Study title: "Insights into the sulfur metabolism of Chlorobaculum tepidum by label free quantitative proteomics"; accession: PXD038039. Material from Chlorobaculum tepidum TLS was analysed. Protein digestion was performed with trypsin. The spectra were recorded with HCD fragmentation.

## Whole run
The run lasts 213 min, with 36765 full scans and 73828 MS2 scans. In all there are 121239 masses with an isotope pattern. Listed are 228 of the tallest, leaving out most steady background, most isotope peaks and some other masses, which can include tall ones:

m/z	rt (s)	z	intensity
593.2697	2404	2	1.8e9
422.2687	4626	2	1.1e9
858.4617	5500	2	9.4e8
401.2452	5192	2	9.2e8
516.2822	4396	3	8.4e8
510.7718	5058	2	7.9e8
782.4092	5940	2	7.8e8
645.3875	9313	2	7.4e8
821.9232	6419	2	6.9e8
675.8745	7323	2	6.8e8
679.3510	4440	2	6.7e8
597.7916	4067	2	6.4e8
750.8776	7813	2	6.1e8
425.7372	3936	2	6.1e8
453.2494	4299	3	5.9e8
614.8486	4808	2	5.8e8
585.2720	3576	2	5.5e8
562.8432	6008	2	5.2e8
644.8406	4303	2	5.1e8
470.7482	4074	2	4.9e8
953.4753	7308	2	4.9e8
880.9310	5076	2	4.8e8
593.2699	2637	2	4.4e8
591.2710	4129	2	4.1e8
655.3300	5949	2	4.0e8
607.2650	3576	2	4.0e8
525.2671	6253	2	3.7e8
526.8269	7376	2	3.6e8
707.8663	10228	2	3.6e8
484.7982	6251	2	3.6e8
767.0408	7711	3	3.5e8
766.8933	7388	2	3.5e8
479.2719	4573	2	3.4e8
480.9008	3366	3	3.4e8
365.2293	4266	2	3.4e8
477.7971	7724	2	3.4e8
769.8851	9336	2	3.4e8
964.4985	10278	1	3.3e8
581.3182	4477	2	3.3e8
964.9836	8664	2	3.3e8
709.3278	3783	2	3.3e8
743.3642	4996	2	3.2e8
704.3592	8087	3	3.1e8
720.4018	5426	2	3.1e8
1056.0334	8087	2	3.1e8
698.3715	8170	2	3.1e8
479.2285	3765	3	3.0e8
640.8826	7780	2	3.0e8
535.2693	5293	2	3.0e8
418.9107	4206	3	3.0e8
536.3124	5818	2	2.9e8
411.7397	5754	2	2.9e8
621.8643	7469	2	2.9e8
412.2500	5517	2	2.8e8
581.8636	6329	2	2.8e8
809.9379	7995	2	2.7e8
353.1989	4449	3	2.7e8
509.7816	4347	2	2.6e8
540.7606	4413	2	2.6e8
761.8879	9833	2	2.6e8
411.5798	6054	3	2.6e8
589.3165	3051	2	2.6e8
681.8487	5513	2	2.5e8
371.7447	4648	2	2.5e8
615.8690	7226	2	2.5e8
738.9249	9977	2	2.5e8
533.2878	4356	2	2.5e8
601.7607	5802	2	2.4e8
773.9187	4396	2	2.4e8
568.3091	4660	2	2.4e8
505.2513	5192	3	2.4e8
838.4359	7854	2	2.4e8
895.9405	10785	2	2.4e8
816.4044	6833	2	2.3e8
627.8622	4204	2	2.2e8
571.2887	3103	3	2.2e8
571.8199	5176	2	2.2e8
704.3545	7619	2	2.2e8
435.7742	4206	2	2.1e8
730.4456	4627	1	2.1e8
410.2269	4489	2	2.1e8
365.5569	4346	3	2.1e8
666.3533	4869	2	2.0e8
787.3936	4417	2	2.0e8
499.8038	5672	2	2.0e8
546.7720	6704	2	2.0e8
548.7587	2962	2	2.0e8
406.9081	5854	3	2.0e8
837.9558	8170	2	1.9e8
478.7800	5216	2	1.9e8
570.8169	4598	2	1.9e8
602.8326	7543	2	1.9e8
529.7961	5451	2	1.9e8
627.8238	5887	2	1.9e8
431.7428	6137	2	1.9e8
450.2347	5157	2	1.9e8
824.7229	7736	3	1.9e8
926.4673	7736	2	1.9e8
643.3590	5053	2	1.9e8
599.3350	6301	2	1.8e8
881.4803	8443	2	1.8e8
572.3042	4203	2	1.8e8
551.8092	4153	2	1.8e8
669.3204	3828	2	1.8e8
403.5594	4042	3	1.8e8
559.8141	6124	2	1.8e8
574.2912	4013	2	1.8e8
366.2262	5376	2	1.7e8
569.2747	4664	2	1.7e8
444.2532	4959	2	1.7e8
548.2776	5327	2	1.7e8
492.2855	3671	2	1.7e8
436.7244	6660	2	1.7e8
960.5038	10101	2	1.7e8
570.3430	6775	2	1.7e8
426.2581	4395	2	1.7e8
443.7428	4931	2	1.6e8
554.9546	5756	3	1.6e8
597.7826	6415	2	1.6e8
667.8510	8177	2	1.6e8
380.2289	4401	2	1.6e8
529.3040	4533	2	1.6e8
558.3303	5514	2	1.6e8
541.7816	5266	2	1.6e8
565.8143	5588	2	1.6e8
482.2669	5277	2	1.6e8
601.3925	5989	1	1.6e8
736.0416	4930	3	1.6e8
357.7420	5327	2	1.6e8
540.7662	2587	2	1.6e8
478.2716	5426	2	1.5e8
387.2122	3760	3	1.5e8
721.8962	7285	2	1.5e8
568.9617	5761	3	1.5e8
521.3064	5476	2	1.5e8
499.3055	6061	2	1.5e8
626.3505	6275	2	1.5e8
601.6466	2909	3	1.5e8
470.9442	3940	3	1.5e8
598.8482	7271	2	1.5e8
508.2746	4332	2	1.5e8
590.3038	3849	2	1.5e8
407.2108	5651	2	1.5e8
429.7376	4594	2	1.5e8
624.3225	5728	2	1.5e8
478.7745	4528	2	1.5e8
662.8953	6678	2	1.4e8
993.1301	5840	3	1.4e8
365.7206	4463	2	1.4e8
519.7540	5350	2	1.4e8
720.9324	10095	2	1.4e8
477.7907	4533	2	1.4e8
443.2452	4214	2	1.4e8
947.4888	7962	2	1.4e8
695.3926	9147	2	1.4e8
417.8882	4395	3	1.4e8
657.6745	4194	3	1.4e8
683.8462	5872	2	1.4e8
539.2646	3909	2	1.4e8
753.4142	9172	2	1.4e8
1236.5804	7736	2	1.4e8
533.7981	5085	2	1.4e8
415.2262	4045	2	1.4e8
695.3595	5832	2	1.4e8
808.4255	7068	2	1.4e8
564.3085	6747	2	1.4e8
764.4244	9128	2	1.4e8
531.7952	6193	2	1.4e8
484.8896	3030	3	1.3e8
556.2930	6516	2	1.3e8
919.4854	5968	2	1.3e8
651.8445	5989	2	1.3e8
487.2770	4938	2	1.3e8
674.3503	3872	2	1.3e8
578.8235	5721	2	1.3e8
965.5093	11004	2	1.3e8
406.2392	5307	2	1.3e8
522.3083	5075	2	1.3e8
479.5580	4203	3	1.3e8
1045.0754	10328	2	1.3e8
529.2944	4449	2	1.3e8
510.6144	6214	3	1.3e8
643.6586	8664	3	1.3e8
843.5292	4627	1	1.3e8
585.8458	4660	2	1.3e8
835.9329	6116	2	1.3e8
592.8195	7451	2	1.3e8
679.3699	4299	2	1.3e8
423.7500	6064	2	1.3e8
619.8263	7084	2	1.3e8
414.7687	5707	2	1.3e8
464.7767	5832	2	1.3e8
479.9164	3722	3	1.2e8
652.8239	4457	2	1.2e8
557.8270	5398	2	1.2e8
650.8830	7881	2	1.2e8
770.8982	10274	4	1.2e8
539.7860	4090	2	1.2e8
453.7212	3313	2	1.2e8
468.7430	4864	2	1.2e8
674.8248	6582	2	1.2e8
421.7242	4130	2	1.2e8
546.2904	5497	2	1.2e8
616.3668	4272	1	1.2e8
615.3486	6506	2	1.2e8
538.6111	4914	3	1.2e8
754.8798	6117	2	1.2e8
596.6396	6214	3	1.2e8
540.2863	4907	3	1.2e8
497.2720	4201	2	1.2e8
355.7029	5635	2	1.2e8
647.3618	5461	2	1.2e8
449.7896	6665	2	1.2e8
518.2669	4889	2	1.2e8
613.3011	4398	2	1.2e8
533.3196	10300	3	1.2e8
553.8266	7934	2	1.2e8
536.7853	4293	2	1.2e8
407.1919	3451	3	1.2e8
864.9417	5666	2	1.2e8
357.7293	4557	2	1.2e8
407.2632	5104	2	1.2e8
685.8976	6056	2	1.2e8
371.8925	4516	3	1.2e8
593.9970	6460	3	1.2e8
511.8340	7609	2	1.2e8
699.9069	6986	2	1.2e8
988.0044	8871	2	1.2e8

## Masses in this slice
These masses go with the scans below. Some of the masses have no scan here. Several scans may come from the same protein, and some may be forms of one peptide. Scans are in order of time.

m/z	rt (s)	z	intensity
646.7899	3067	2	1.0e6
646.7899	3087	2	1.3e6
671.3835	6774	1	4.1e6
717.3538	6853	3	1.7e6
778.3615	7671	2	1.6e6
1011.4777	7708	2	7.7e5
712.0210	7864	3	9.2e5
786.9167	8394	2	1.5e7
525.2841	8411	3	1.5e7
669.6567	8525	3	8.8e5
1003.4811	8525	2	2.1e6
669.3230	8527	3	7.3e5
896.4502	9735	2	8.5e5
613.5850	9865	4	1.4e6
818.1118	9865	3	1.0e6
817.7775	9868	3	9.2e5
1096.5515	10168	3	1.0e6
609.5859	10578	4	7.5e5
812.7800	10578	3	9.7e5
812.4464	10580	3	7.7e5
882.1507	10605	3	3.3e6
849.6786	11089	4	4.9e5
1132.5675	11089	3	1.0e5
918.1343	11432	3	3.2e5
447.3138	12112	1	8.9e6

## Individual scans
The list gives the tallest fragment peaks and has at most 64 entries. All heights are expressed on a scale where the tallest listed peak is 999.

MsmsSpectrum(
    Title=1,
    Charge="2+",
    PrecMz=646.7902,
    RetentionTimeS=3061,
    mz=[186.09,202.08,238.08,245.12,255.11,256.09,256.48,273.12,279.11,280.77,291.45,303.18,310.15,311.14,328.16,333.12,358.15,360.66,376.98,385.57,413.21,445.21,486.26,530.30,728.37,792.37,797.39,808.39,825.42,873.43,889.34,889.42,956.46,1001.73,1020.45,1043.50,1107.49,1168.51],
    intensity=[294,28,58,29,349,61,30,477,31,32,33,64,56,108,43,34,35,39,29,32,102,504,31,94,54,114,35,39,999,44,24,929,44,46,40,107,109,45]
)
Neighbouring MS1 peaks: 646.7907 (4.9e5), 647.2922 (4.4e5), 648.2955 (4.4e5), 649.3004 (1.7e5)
Fragment ions:
186.09: b2
202.08: int. NS
245.12: a3
255.11: b3-H2O
256.09: b3-NH3
273.12: b3
303.18: y2
333.12: int. NSM
413.21: y7-CH4SO++
445.21: y7++
530.30: y4
728.37: y6-CH4SO
792.37: y6
825.42: y7-CH4SO
889.42: y7
956.46: y8-CH4SO
1020.45: y8
1043.50: y9-CH4SO
1107.49: y9
Peptide candidates:
* ANSMPM[Oxidation]DNIQR | almost certain

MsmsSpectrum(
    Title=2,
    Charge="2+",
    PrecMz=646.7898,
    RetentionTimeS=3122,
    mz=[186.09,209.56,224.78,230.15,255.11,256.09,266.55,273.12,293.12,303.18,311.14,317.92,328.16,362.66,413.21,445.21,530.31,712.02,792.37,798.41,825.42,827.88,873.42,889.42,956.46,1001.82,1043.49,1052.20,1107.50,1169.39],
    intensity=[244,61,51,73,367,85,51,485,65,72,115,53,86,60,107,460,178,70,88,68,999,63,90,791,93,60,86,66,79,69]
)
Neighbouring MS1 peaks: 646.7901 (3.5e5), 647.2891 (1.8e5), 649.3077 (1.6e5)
The same precursor as scan 1. Shared peaks include that scan's b2, b3, y2, y4, y6, y7 and y7++.
Fragment ions:
186.09: b2
255.11: b3-H2O
256.09: b3-NH3
273.12: b3
303.18: y2
413.21: y7-CH4SO++
445.21: y7++
530.31: y4
792.37: y6
825.42: y7-CH4SO
889.42: y7
956.46: y8-CH4SO
1043.49: y9-CH4SO
Peptide candidates:
* ANSMPM[Oxidation]DNIQR | almost certain

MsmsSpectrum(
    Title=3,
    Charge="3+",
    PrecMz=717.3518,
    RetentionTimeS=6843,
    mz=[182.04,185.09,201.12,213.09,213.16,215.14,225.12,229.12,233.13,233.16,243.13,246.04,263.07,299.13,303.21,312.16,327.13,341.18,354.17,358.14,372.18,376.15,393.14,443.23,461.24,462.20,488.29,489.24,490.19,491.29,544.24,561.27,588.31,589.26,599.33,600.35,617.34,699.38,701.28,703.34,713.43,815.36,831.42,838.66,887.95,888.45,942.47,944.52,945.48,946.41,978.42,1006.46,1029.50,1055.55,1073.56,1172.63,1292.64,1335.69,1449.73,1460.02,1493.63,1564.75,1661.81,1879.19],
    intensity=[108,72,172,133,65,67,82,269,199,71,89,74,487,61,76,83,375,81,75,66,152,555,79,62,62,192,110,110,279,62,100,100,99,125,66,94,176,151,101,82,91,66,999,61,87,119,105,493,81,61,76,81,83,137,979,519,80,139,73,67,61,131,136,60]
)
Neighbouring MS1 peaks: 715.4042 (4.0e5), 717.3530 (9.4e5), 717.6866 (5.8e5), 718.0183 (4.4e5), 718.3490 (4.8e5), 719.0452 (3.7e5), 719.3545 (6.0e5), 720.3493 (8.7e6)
Fragment ions:
185.09: int. PD-CO
201.12: a2
213.09: int. PD
215.14: int. EL-CO
225.12: int. EL-H2O
229.12: b2
243.13: int. EL
263.07: int. DM[Oxidation]
303.21: y2
312.16: b3-CH4SO
327.13: int. PDN
358.14: b3-H2O
376.15: b3
393.14: int. DNY
461.24: a4
488.29: y4
489.24: b4
490.19: int. PDNY
589.26: int. PDNYV
599.33: y5-H2O
617.34: y5
699.38: y6-NH3
815.36: b7
887.95: y15++
888.45: y15++ isotope
944.52: y8
978.42: b8
1055.55: y9-H2O
1073.56: y9
1172.63: y10
1335.69: y11
1449.73: y12
1564.75: y13
1661.81: y14
Peptide candidates:
* IDM[Oxidation]IPDNYVELDVENARK | almost certain

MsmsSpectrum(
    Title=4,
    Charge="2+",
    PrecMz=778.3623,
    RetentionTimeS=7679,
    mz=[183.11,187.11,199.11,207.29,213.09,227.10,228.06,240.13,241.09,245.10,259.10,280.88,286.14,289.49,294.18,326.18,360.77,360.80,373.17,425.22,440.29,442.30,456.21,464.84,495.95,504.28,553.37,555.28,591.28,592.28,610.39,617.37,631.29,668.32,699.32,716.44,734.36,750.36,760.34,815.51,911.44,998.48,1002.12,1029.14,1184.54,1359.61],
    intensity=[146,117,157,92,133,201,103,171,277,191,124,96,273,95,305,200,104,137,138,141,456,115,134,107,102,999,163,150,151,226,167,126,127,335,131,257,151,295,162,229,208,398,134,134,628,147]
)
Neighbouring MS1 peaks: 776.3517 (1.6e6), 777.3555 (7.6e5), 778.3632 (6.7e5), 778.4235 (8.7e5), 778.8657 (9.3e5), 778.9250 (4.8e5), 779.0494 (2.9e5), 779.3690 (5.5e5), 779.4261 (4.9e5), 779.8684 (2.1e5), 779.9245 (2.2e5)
Fragment ions:
241.09: b4-H2O
259.10: b4
294.18: y2
425.22: y3
668.32: y5
750.36: y6-NH3
911.44: y8
998.48: y9
1184.54: y11
Peptide candidates:
* GGGSLGESGSVGWMFK | highly likely
Probable co-eluting peptide: LGDPETQVVLPM[Oxidation]LK/2 at m/z 778.42, with b3 286.14, y4 504.28, y5 617.37, y6 716.44, y7 815.51

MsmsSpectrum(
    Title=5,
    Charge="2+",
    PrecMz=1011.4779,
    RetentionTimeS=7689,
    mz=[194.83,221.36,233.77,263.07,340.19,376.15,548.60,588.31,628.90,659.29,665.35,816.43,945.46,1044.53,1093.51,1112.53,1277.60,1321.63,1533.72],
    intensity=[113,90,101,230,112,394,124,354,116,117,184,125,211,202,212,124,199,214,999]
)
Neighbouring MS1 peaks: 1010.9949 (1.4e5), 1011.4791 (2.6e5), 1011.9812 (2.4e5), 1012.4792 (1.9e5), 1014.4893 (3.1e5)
Against scan 3, the neutral mass is about 128.09 Da lighter. The peaks in common include scan 3's b3. Moved by the same mass: scan 3's y8 to 816.43 (y7 here), y9 to 945.46 (y8 here), y10 to 1044.53 (y9 here), y12 to 1321.63 (y11 here).
Fragment ions:
263.07: int. DM[Oxidation]
376.15: b3
588.31: y5
816.43: y7
945.46: y8
1044.53: y9
1321.63: y11
1533.72: b13
Peptide candidates:
* IDM[Oxidation]IPDNYVELDVENAR | highly likely

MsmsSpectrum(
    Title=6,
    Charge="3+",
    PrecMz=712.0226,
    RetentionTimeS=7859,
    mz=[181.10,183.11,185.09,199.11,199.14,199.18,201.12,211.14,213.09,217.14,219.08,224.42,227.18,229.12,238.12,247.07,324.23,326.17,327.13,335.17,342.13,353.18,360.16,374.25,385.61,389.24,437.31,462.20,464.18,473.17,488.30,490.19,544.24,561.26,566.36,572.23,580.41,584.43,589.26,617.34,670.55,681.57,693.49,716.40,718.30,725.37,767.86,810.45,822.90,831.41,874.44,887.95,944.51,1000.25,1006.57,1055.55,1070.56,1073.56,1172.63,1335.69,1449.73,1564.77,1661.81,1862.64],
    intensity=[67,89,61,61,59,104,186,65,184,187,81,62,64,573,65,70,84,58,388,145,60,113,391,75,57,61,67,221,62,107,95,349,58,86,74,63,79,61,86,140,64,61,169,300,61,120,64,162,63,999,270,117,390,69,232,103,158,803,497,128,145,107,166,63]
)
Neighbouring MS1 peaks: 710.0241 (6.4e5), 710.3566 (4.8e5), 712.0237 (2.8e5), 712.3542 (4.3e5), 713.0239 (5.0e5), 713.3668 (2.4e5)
Relative to scan 3, the neutral mass is about 15.99 Da lighter. The peaks in common include scan 3's y8, y9, y10, y11, y12, y13, y14 and y15++. Shifted by that mass: that scan's b3 to 360.16.
Fragment ions:
185.09: int. PD-CO
201.12: a2
211.14: int. IP
213.09: int. PD
219.08: int. DM-CO
229.12: b2
247.07: int. DM
326.17: int. IPD
327.13: int. PDN
360.16: b3
374.25: y3
488.30: y4
490.19: int. PDNY
589.26: int. PDNYV
617.34: y5
716.40: y6
718.30: int. PDNYVE
725.37: y12++
822.90: y14-NH3++
831.41: y14++
887.95: y15++
944.51: y8
1055.55: y9-H2O
1073.56: y9
1172.63: y10
1335.69: y11
1449.73: y12
1564.77: y13
1661.81: y14
Peptide candidates:
* IDMIPDNYVELDVENARK | almost certain

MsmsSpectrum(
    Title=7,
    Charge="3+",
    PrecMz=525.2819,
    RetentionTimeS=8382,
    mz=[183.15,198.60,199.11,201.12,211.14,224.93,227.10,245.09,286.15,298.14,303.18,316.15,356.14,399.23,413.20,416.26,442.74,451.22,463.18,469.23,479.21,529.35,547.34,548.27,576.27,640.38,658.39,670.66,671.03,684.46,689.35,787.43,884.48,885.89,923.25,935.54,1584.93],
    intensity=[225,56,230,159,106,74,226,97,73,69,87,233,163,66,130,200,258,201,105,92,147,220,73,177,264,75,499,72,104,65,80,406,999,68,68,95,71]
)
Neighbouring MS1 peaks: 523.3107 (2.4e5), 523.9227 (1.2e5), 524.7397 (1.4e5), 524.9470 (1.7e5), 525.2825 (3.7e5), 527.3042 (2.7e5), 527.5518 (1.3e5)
Fragment ions:
183.15: int. PL-CO
199.11: int. PE-CO
201.12: b2
211.14: int. PL
227.10: int. PE
286.15: y2-NH3
298.14: b3-H2O
303.18: y2
316.15: b3
356.14: int. PEE
399.23: y3-NH3
416.26: y3
442.74: y7++
451.22: a4
463.18: int. SDYP
469.23: int. LPEE
479.21: b4
529.35: y4
548.27: a5
576.27: b5
640.38: y5-H2O
658.39: y5
689.35: b6
787.43: y6
884.48: y7
Peptide candidates:
* ISDYPLPEELLQR isolated at M+1 | almost certain

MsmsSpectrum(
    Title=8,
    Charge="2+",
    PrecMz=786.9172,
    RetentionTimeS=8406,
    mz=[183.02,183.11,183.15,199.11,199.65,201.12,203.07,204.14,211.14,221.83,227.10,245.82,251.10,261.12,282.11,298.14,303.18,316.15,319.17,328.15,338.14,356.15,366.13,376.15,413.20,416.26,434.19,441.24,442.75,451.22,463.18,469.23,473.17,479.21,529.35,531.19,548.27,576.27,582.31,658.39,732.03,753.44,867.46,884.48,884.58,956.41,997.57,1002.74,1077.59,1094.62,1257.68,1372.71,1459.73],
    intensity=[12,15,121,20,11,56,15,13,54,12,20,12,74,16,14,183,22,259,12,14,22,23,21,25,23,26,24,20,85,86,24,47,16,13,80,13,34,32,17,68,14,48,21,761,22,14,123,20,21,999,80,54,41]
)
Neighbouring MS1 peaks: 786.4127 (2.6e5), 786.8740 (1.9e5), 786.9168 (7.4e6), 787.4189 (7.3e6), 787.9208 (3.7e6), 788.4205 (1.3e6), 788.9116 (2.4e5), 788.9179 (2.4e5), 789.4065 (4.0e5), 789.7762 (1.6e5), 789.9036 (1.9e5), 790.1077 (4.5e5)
Fragment ions:
183.11: b2-H2O
183.15: int. PL-CO
199.11: int. PE-CO
201.12: b2
203.07: int. SD
211.14: int. PL
227.10: int. PE
261.12: int. YP
298.14: b3-H2O
303.18: y2
316.15: b3
338.14: int. PEE-H2O
356.15: int. PEE
366.13: int. SDY
376.15: int. DYP
416.26: y3
442.75: y7++
451.22: a4
463.18: int. SDYP
469.23: int. LPEE
479.21: b4
529.35: y4
548.27: a5
576.27: b5
582.31: int. PEELL
658.39: y5
867.46: y7-NH3
884.48: y7
997.57: y8
1077.59: y9-NH3
1094.62: y9
1257.68: y10
1372.71: y11
1459.73: y12
Peptide candidates:
* ISDYPLPEELLQR | almost certain

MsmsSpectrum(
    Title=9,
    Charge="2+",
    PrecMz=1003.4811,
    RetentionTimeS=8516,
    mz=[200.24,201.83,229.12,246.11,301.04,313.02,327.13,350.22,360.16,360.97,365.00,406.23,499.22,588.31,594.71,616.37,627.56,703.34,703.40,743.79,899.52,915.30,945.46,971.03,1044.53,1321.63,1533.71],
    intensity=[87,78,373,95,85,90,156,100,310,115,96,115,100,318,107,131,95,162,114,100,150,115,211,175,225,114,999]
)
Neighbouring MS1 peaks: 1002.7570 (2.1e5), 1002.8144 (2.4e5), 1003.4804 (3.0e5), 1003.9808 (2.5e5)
Relative to scan 5, this peptide measures about 15.99 Da lighter. Shared peaks include scan 5's y5, y8, y9 and y11. Moved by the same mass: scan 5's b3 to 360.16.
Fragment ions:
229.12: b2
327.13: int. PDN
360.16: b3
588.31: y5
703.34: y6
945.46: y8
1044.53: y9
1321.63: y11
1533.71: y13
Peptide candidates:
* IDMIPDNYVELDVENAR | almost certain

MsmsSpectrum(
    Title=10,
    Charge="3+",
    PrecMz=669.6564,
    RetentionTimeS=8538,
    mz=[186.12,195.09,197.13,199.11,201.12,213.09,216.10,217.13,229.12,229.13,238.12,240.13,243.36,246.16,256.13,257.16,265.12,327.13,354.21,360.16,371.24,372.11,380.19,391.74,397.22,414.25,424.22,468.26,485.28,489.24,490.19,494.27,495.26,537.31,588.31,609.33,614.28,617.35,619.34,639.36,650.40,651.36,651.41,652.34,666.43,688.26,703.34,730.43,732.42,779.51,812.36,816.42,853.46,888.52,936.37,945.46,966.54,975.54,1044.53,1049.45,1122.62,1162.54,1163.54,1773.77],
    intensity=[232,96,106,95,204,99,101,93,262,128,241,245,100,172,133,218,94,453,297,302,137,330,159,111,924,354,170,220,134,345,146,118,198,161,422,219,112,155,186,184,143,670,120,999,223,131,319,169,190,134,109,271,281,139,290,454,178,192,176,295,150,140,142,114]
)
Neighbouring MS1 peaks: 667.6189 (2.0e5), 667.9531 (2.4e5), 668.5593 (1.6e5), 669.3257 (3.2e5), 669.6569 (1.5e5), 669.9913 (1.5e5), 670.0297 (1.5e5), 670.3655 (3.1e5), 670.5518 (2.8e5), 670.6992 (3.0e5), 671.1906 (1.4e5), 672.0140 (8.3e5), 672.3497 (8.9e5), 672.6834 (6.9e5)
Fragment ions:
201.12: a2
229.12: b2
229.13: y2-NH3
246.16: y2
327.13: int. PDN
360.16: b3
489.24: y4
490.19: int. PDNY
588.31: y5
703.34: y6
816.42: y7
945.46: y8
1044.53: y9
Peptide candidates:
* IDMIPDNYVELDVENAR isolated at M+1 | almost certain

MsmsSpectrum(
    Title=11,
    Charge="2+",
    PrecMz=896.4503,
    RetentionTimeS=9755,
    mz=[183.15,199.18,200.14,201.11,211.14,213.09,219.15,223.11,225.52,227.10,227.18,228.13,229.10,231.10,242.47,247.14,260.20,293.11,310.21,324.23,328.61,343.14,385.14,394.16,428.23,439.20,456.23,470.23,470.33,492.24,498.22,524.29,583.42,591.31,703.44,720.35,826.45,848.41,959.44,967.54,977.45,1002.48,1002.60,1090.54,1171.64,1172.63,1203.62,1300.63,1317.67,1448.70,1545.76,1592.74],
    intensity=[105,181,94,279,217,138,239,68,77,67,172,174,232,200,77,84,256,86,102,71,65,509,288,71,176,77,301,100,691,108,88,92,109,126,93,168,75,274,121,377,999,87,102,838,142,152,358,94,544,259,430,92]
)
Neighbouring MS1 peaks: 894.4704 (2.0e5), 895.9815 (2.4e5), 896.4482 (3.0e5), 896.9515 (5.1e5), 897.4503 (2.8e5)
Fragment ions:
199.18: int. LI-CO
200.14: int. NL-CO
201.11: int. PM-CO
213.09: int. TE-H2O
219.15: a2
227.18: int. LI
228.13: int. NL
229.10: int. PM
231.10: int. TE
247.14: b2
343.14: int. PMN
456.23: int. PMNL
492.24: y4
591.31: y5
720.35: y6
848.41: y7
959.44: y8-H2O
977.45: y8
1090.54: y9
1203.62: y10
1300.63: y11-NH3
1317.67: y11
1448.70: y12
1545.76: y13
Peptide candidates:
* VFPMNLIEQEVSTER | almost certain

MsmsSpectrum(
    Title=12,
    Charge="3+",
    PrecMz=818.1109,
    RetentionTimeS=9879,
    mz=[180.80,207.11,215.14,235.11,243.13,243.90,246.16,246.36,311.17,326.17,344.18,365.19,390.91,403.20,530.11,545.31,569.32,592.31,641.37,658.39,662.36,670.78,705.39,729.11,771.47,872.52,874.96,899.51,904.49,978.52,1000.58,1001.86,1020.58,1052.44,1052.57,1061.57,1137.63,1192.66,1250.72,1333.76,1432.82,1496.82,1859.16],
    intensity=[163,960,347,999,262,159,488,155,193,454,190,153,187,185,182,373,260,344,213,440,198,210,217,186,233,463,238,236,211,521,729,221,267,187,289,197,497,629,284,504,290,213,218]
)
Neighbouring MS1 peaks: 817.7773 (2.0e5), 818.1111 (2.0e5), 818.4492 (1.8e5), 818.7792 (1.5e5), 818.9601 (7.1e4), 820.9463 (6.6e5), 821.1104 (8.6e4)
Fragment ions:
207.11: a2
215.14: int. TI
235.11: b2
243.13: int. LE
246.16: y2
365.19: int. LNH
545.31: y5
569.32: y10++
658.39: y6
771.47: y7
872.52: y8
1000.58: y9
1020.58: y19-CH4SO++
1052.57: y19++
1137.63: y10
1250.72: y11
1333.76: y12-CH4SO
1432.82: y13-CH4SO
1496.82: y13
Peptide candidates:
* YALGSVLNHVM[Oxidation]LHQTIIGLEAR isolated at M+1 | almost certain

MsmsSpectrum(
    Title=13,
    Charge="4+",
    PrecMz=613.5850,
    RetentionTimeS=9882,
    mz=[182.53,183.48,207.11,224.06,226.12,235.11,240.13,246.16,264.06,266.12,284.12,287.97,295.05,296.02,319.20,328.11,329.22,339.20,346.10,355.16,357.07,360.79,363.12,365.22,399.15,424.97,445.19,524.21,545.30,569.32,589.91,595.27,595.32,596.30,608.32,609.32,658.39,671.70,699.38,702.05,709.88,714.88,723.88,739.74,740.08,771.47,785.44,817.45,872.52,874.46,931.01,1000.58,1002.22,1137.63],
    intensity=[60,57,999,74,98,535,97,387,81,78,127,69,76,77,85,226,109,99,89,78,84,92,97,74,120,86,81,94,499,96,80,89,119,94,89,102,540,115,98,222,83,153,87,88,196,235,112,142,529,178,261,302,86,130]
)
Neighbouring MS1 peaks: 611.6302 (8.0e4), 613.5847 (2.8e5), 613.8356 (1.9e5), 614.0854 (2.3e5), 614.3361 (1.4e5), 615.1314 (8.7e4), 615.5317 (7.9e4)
Fragment ions:
207.11: a2
235.11: b2
246.16: y2
266.12: int. HQ
545.30: y5
569.32: y10++
609.32: prec-NH3++++
658.39: y6
699.38: y12++
702.05: y19+++
739.74: y20+++
740.08: y20+++ isotope
771.47: y7
785.44: y14-CH4SO++
817.45: y14++
872.52: y8
874.46: y15++
931.01: y16++
1000.58: y9
1137.63: y10
Peptide candidates:
* YALGSVLNHVM[Oxidation]LHQTIIGLEAR | almost certain

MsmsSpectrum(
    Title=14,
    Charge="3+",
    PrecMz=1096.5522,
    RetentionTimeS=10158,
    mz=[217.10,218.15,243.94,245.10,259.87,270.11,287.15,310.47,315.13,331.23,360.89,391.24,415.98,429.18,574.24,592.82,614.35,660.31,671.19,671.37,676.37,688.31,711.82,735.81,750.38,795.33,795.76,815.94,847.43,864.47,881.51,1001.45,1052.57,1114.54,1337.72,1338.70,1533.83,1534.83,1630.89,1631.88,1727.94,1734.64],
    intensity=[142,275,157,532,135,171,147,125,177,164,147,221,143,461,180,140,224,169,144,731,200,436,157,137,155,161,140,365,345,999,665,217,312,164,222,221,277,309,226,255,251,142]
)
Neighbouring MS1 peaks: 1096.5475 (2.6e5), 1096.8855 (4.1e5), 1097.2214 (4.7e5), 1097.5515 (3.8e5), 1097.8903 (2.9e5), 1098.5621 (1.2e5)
Fragment ions:
217.10: int. PM[Oxidation]-CO
218.15: y2
245.10: int. PM[Oxidation]
270.11: int. GPD
287.15: a2
315.13: int. QAD
331.23: y3
391.24: int. PPPV
429.18: int. PSPM[Oxidation]
574.24: b4-H2O
614.35: y6
671.37: y7
688.31: b5-NH3
815.94: y17++
864.47: y18++
881.51: y9
1001.45: b8-H2O
1052.57: y11
1114.54: b9-H2O
1337.72: y14
1533.83: y16
1534.83: y16 isotope
1630.89: y17
1631.88: y17 isotope
1727.94: y18
Peptide candidates:
* QWYNIQADLPSPM[Oxidation]PPPVGLDGNPIGPDALAK | highly likely

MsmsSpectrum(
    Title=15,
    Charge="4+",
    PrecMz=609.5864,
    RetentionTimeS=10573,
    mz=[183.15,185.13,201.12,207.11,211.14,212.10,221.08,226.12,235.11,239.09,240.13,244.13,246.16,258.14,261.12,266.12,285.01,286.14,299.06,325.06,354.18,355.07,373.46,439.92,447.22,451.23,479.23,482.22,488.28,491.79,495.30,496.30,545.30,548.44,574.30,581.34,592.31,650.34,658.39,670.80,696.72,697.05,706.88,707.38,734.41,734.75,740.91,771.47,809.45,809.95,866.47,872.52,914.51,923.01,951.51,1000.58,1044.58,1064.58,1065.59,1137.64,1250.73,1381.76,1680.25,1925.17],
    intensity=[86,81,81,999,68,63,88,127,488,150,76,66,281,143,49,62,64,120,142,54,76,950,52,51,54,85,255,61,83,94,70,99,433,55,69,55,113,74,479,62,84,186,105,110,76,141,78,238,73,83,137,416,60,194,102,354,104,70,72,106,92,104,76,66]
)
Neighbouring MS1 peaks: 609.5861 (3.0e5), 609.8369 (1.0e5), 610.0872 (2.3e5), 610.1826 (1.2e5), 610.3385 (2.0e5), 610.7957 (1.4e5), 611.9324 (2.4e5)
Relative to scan 13, this peptide measures about 15.99 Da lighter. Recurring here: that scan's b2, y2, y5, y6, y7, y8, y9 and y10. Shifted by that mass, divided by the ion's charge: that scan's y14++ to 809.45, y15++ to 866.47, y16++ to 923.01, y19+++ to 696.72, y20+++ to 734.41.
Fragment ions:
185.13: int. AL
207.11: a2
226.12: int. GSV-H2O
235.11: b2
240.13: int. LGS-H2O
244.13: int. GSV
246.16: y2
258.14: int. LGS
266.12: int. HQ
482.22: int. NHVM
488.28: y4
491.79: y9-H2O++
545.30: y5
658.39: y6
696.72: y19+++
697.05: y19+++ isotope
734.41: y20+++
734.75: y20+++ isotope
740.91: y13++
771.47: y7
809.45: y14++
809.95: y14++ isotope
866.47: y15++
872.52: y8
914.51: y16-NH3++
923.01: y16++
1000.58: y9
1044.58: y19++
1137.64: y10
1250.73: y11
1381.76: y12
Peptide candidates:
* YALGSVLNHVMLHQTIIGLEAR | almost certain

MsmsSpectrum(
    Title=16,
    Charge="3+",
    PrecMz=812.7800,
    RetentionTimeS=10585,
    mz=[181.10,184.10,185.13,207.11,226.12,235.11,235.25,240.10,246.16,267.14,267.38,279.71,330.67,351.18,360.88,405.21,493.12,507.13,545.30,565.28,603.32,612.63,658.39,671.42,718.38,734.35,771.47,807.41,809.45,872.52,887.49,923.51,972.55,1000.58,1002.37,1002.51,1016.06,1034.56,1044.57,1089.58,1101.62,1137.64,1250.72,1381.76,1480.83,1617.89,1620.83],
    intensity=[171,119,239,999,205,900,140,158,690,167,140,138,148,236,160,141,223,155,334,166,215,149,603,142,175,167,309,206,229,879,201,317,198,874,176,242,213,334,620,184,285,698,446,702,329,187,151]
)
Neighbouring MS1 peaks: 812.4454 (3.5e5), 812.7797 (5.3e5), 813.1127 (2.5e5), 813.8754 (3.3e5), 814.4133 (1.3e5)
Fragment ions:
185.13: int. AL
207.11: a2
235.11: b2
246.16: y2
351.18: int. NHV
405.21: b4
545.30: y5
658.39: y6
718.38: b13++
771.47: y7
809.45: y14++
872.52: y8
972.55: y17++
1000.58: y9
1016.06: y18++
1044.57: y19++
1137.64: y10
1250.72: y11
1381.76: y12
1480.83: y13
1617.89: y14
Peptide candidates:
* YALGSVLNHVMLHQTIIGLEAR isolated at M+1 | almost certain

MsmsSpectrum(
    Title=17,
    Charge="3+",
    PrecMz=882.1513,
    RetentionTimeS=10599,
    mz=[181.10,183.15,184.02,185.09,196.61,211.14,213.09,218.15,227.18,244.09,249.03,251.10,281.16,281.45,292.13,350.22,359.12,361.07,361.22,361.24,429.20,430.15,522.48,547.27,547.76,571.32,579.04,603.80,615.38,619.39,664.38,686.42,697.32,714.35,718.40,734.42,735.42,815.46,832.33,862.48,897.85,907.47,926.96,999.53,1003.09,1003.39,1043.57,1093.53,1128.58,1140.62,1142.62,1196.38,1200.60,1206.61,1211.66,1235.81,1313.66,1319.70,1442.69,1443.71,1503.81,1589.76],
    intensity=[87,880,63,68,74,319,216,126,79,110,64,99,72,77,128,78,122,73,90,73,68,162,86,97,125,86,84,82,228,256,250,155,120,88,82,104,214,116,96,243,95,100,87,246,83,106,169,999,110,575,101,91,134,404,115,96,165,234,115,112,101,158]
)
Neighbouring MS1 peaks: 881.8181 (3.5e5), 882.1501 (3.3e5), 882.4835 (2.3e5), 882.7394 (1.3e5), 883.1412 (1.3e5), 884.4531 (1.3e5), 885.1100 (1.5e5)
Fragment ions: none made
Peptide candidates: unknown
Seems to contain ions of: HIVSQVAGDADILLAPDIEAGNILAK/3 at m/z 881.82, with y2 218.15, b3 350.22, y6 615.38, b6 664.38, y7 686.42, b7 735.42, y8 815.46, b9 907.47, y10 1043.57, b11 1093.53, y11 1140.62, b12 1206.61, y12 1211.66, b13 1319.70, b15 1503.81

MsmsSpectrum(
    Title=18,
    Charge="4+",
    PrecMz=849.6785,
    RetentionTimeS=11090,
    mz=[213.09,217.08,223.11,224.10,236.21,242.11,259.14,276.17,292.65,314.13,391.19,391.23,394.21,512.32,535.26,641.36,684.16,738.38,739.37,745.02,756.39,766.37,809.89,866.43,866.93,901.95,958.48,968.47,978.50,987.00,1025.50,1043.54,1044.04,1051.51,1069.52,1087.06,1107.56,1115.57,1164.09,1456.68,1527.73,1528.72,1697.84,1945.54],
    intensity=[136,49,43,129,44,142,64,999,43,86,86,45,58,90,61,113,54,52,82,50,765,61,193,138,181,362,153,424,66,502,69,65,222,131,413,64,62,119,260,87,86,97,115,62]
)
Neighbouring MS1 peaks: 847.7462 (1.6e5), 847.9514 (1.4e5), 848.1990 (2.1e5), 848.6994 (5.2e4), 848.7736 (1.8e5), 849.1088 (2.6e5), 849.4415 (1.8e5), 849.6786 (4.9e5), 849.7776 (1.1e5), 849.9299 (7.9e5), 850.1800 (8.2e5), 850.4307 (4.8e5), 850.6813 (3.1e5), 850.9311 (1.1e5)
Fragment ions:
213.09: int. DP
217.08: int. DT
224.10: int. PGS-H2O
242.11: int. PGS
259.14: y2-NH3
276.17: y2
314.13: int. PDT
391.19: y3
512.32: b4
535.26: b9++
641.36: b5
738.38: b6-H2O
756.39: b6
766.37: y13++
809.89: y14++
866.43: y15++
866.93: y15++ isotope
901.95: y16++
958.48: y17++
968.47: b8
987.00: y18++
1043.54: y19++
1051.51: b9-H2O
1069.52: b9
1087.06: y20++
1115.57: y21++
1164.09: y22++
Peptide candidates:
* RILEEDPDTPGSLGIAISEAIEQAVERDDTR | almost certain

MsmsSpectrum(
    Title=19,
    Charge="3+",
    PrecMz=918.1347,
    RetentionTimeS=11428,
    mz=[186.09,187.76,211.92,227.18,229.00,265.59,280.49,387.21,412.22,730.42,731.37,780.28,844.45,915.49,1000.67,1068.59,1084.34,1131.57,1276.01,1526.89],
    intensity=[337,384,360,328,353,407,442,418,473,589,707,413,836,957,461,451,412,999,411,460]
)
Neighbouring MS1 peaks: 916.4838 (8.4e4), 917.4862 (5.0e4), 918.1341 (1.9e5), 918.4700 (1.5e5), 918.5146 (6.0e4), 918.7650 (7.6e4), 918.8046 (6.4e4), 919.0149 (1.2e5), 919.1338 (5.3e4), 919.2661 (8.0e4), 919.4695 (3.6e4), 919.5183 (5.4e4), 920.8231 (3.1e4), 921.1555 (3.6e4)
Fragment ions:
227.18: b2
412.22: int. PGSLG
731.37: y6
844.45: y7
915.49: y8
1131.57: y10
Peptide candidates:
* ILEEDPDTPGSLGIAISEAIEQAVER | about even

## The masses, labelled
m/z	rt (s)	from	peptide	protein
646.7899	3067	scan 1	ANSMPM[Oxidation]DNIQR	CT1665
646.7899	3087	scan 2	ANSMPM[Oxidation]DNIQR	CT1665
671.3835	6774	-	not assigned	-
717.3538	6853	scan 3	IDM[Oxidation]IPDNYVELDVENARK	CT1665
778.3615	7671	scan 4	GGGSLGESGSVGWMFK	CT1665
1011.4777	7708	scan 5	IDM[Oxidation]IPDNYVELDVENAR	CT1665
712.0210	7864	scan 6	IDMIPDNYVELDVENARK	CT1665
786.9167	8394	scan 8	ISDYPLPEELLQR	trpB-2
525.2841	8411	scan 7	ISDYPLPEELLQR isolated at M+1	trpB-2
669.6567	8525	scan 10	IDMIPDNYVELDVENAR isolated at M+1	CT1665
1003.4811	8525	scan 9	IDMIPDNYVELDVENAR	CT1665
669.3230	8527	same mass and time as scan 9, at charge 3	IDMIPDNYVELDVENAR	CT1665
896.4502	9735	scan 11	VFPMNLIEQEVSTER	trpB-2
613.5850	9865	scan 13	YALGSVLNHVM[Oxidation]LHQTIIGLEAR	trpB-2
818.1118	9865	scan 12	YALGSVLNHVM[Oxidation]LHQTIIGLEAR isolated at M+1	trpB-2
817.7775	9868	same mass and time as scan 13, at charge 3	YALGSVLNHVM[Oxidation]LHQTIIGLEAR	trpB-2
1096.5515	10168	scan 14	QWYNIQADLPSPM[Oxidation]PPPVGLDGNPIGPDALAK	trpB-2
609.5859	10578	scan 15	YALGSVLNHVMLHQTIIGLEAR	trpB-2
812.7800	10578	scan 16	YALGSVLNHVMLHQTIIGLEAR isolated at M+1	trpB-2
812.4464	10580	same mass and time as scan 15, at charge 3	YALGSVLNHVMLHQTIIGLEAR	trpB-2
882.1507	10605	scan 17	not assigned	-
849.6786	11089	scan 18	RILEEDPDTPGSLGIAISEAIEQAVERDDTR	trpB-2
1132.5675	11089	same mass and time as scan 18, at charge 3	RILEEDPDTPGSLGIAISEAIEQAVERDDTR	trpB-2
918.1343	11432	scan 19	ILEEDPDTPGSLGIAISEAIEQAVER (uncertain)	trpB-2, if the peptide is right
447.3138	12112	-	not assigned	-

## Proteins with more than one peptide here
- Scans 1, 2, 3, 4, 5, 6, 9 and 10: 4 peptides of Probable transcriptional regulatory protein CT1665 (CT1665, Q8KBW7). These scans cover residues 58-68, 120-135 and 200-217 of its 251 residues.
- Scans 7, 8, 11, 12, 13, 14, 15, 16 and 18: 5 peptides of Tryptophan synthase beta chain (trpB-2, Q8KFX8). These scans cover residues 18-63, 195-247 and 431-443 of its 458 residues. Scan 19 may belong here too.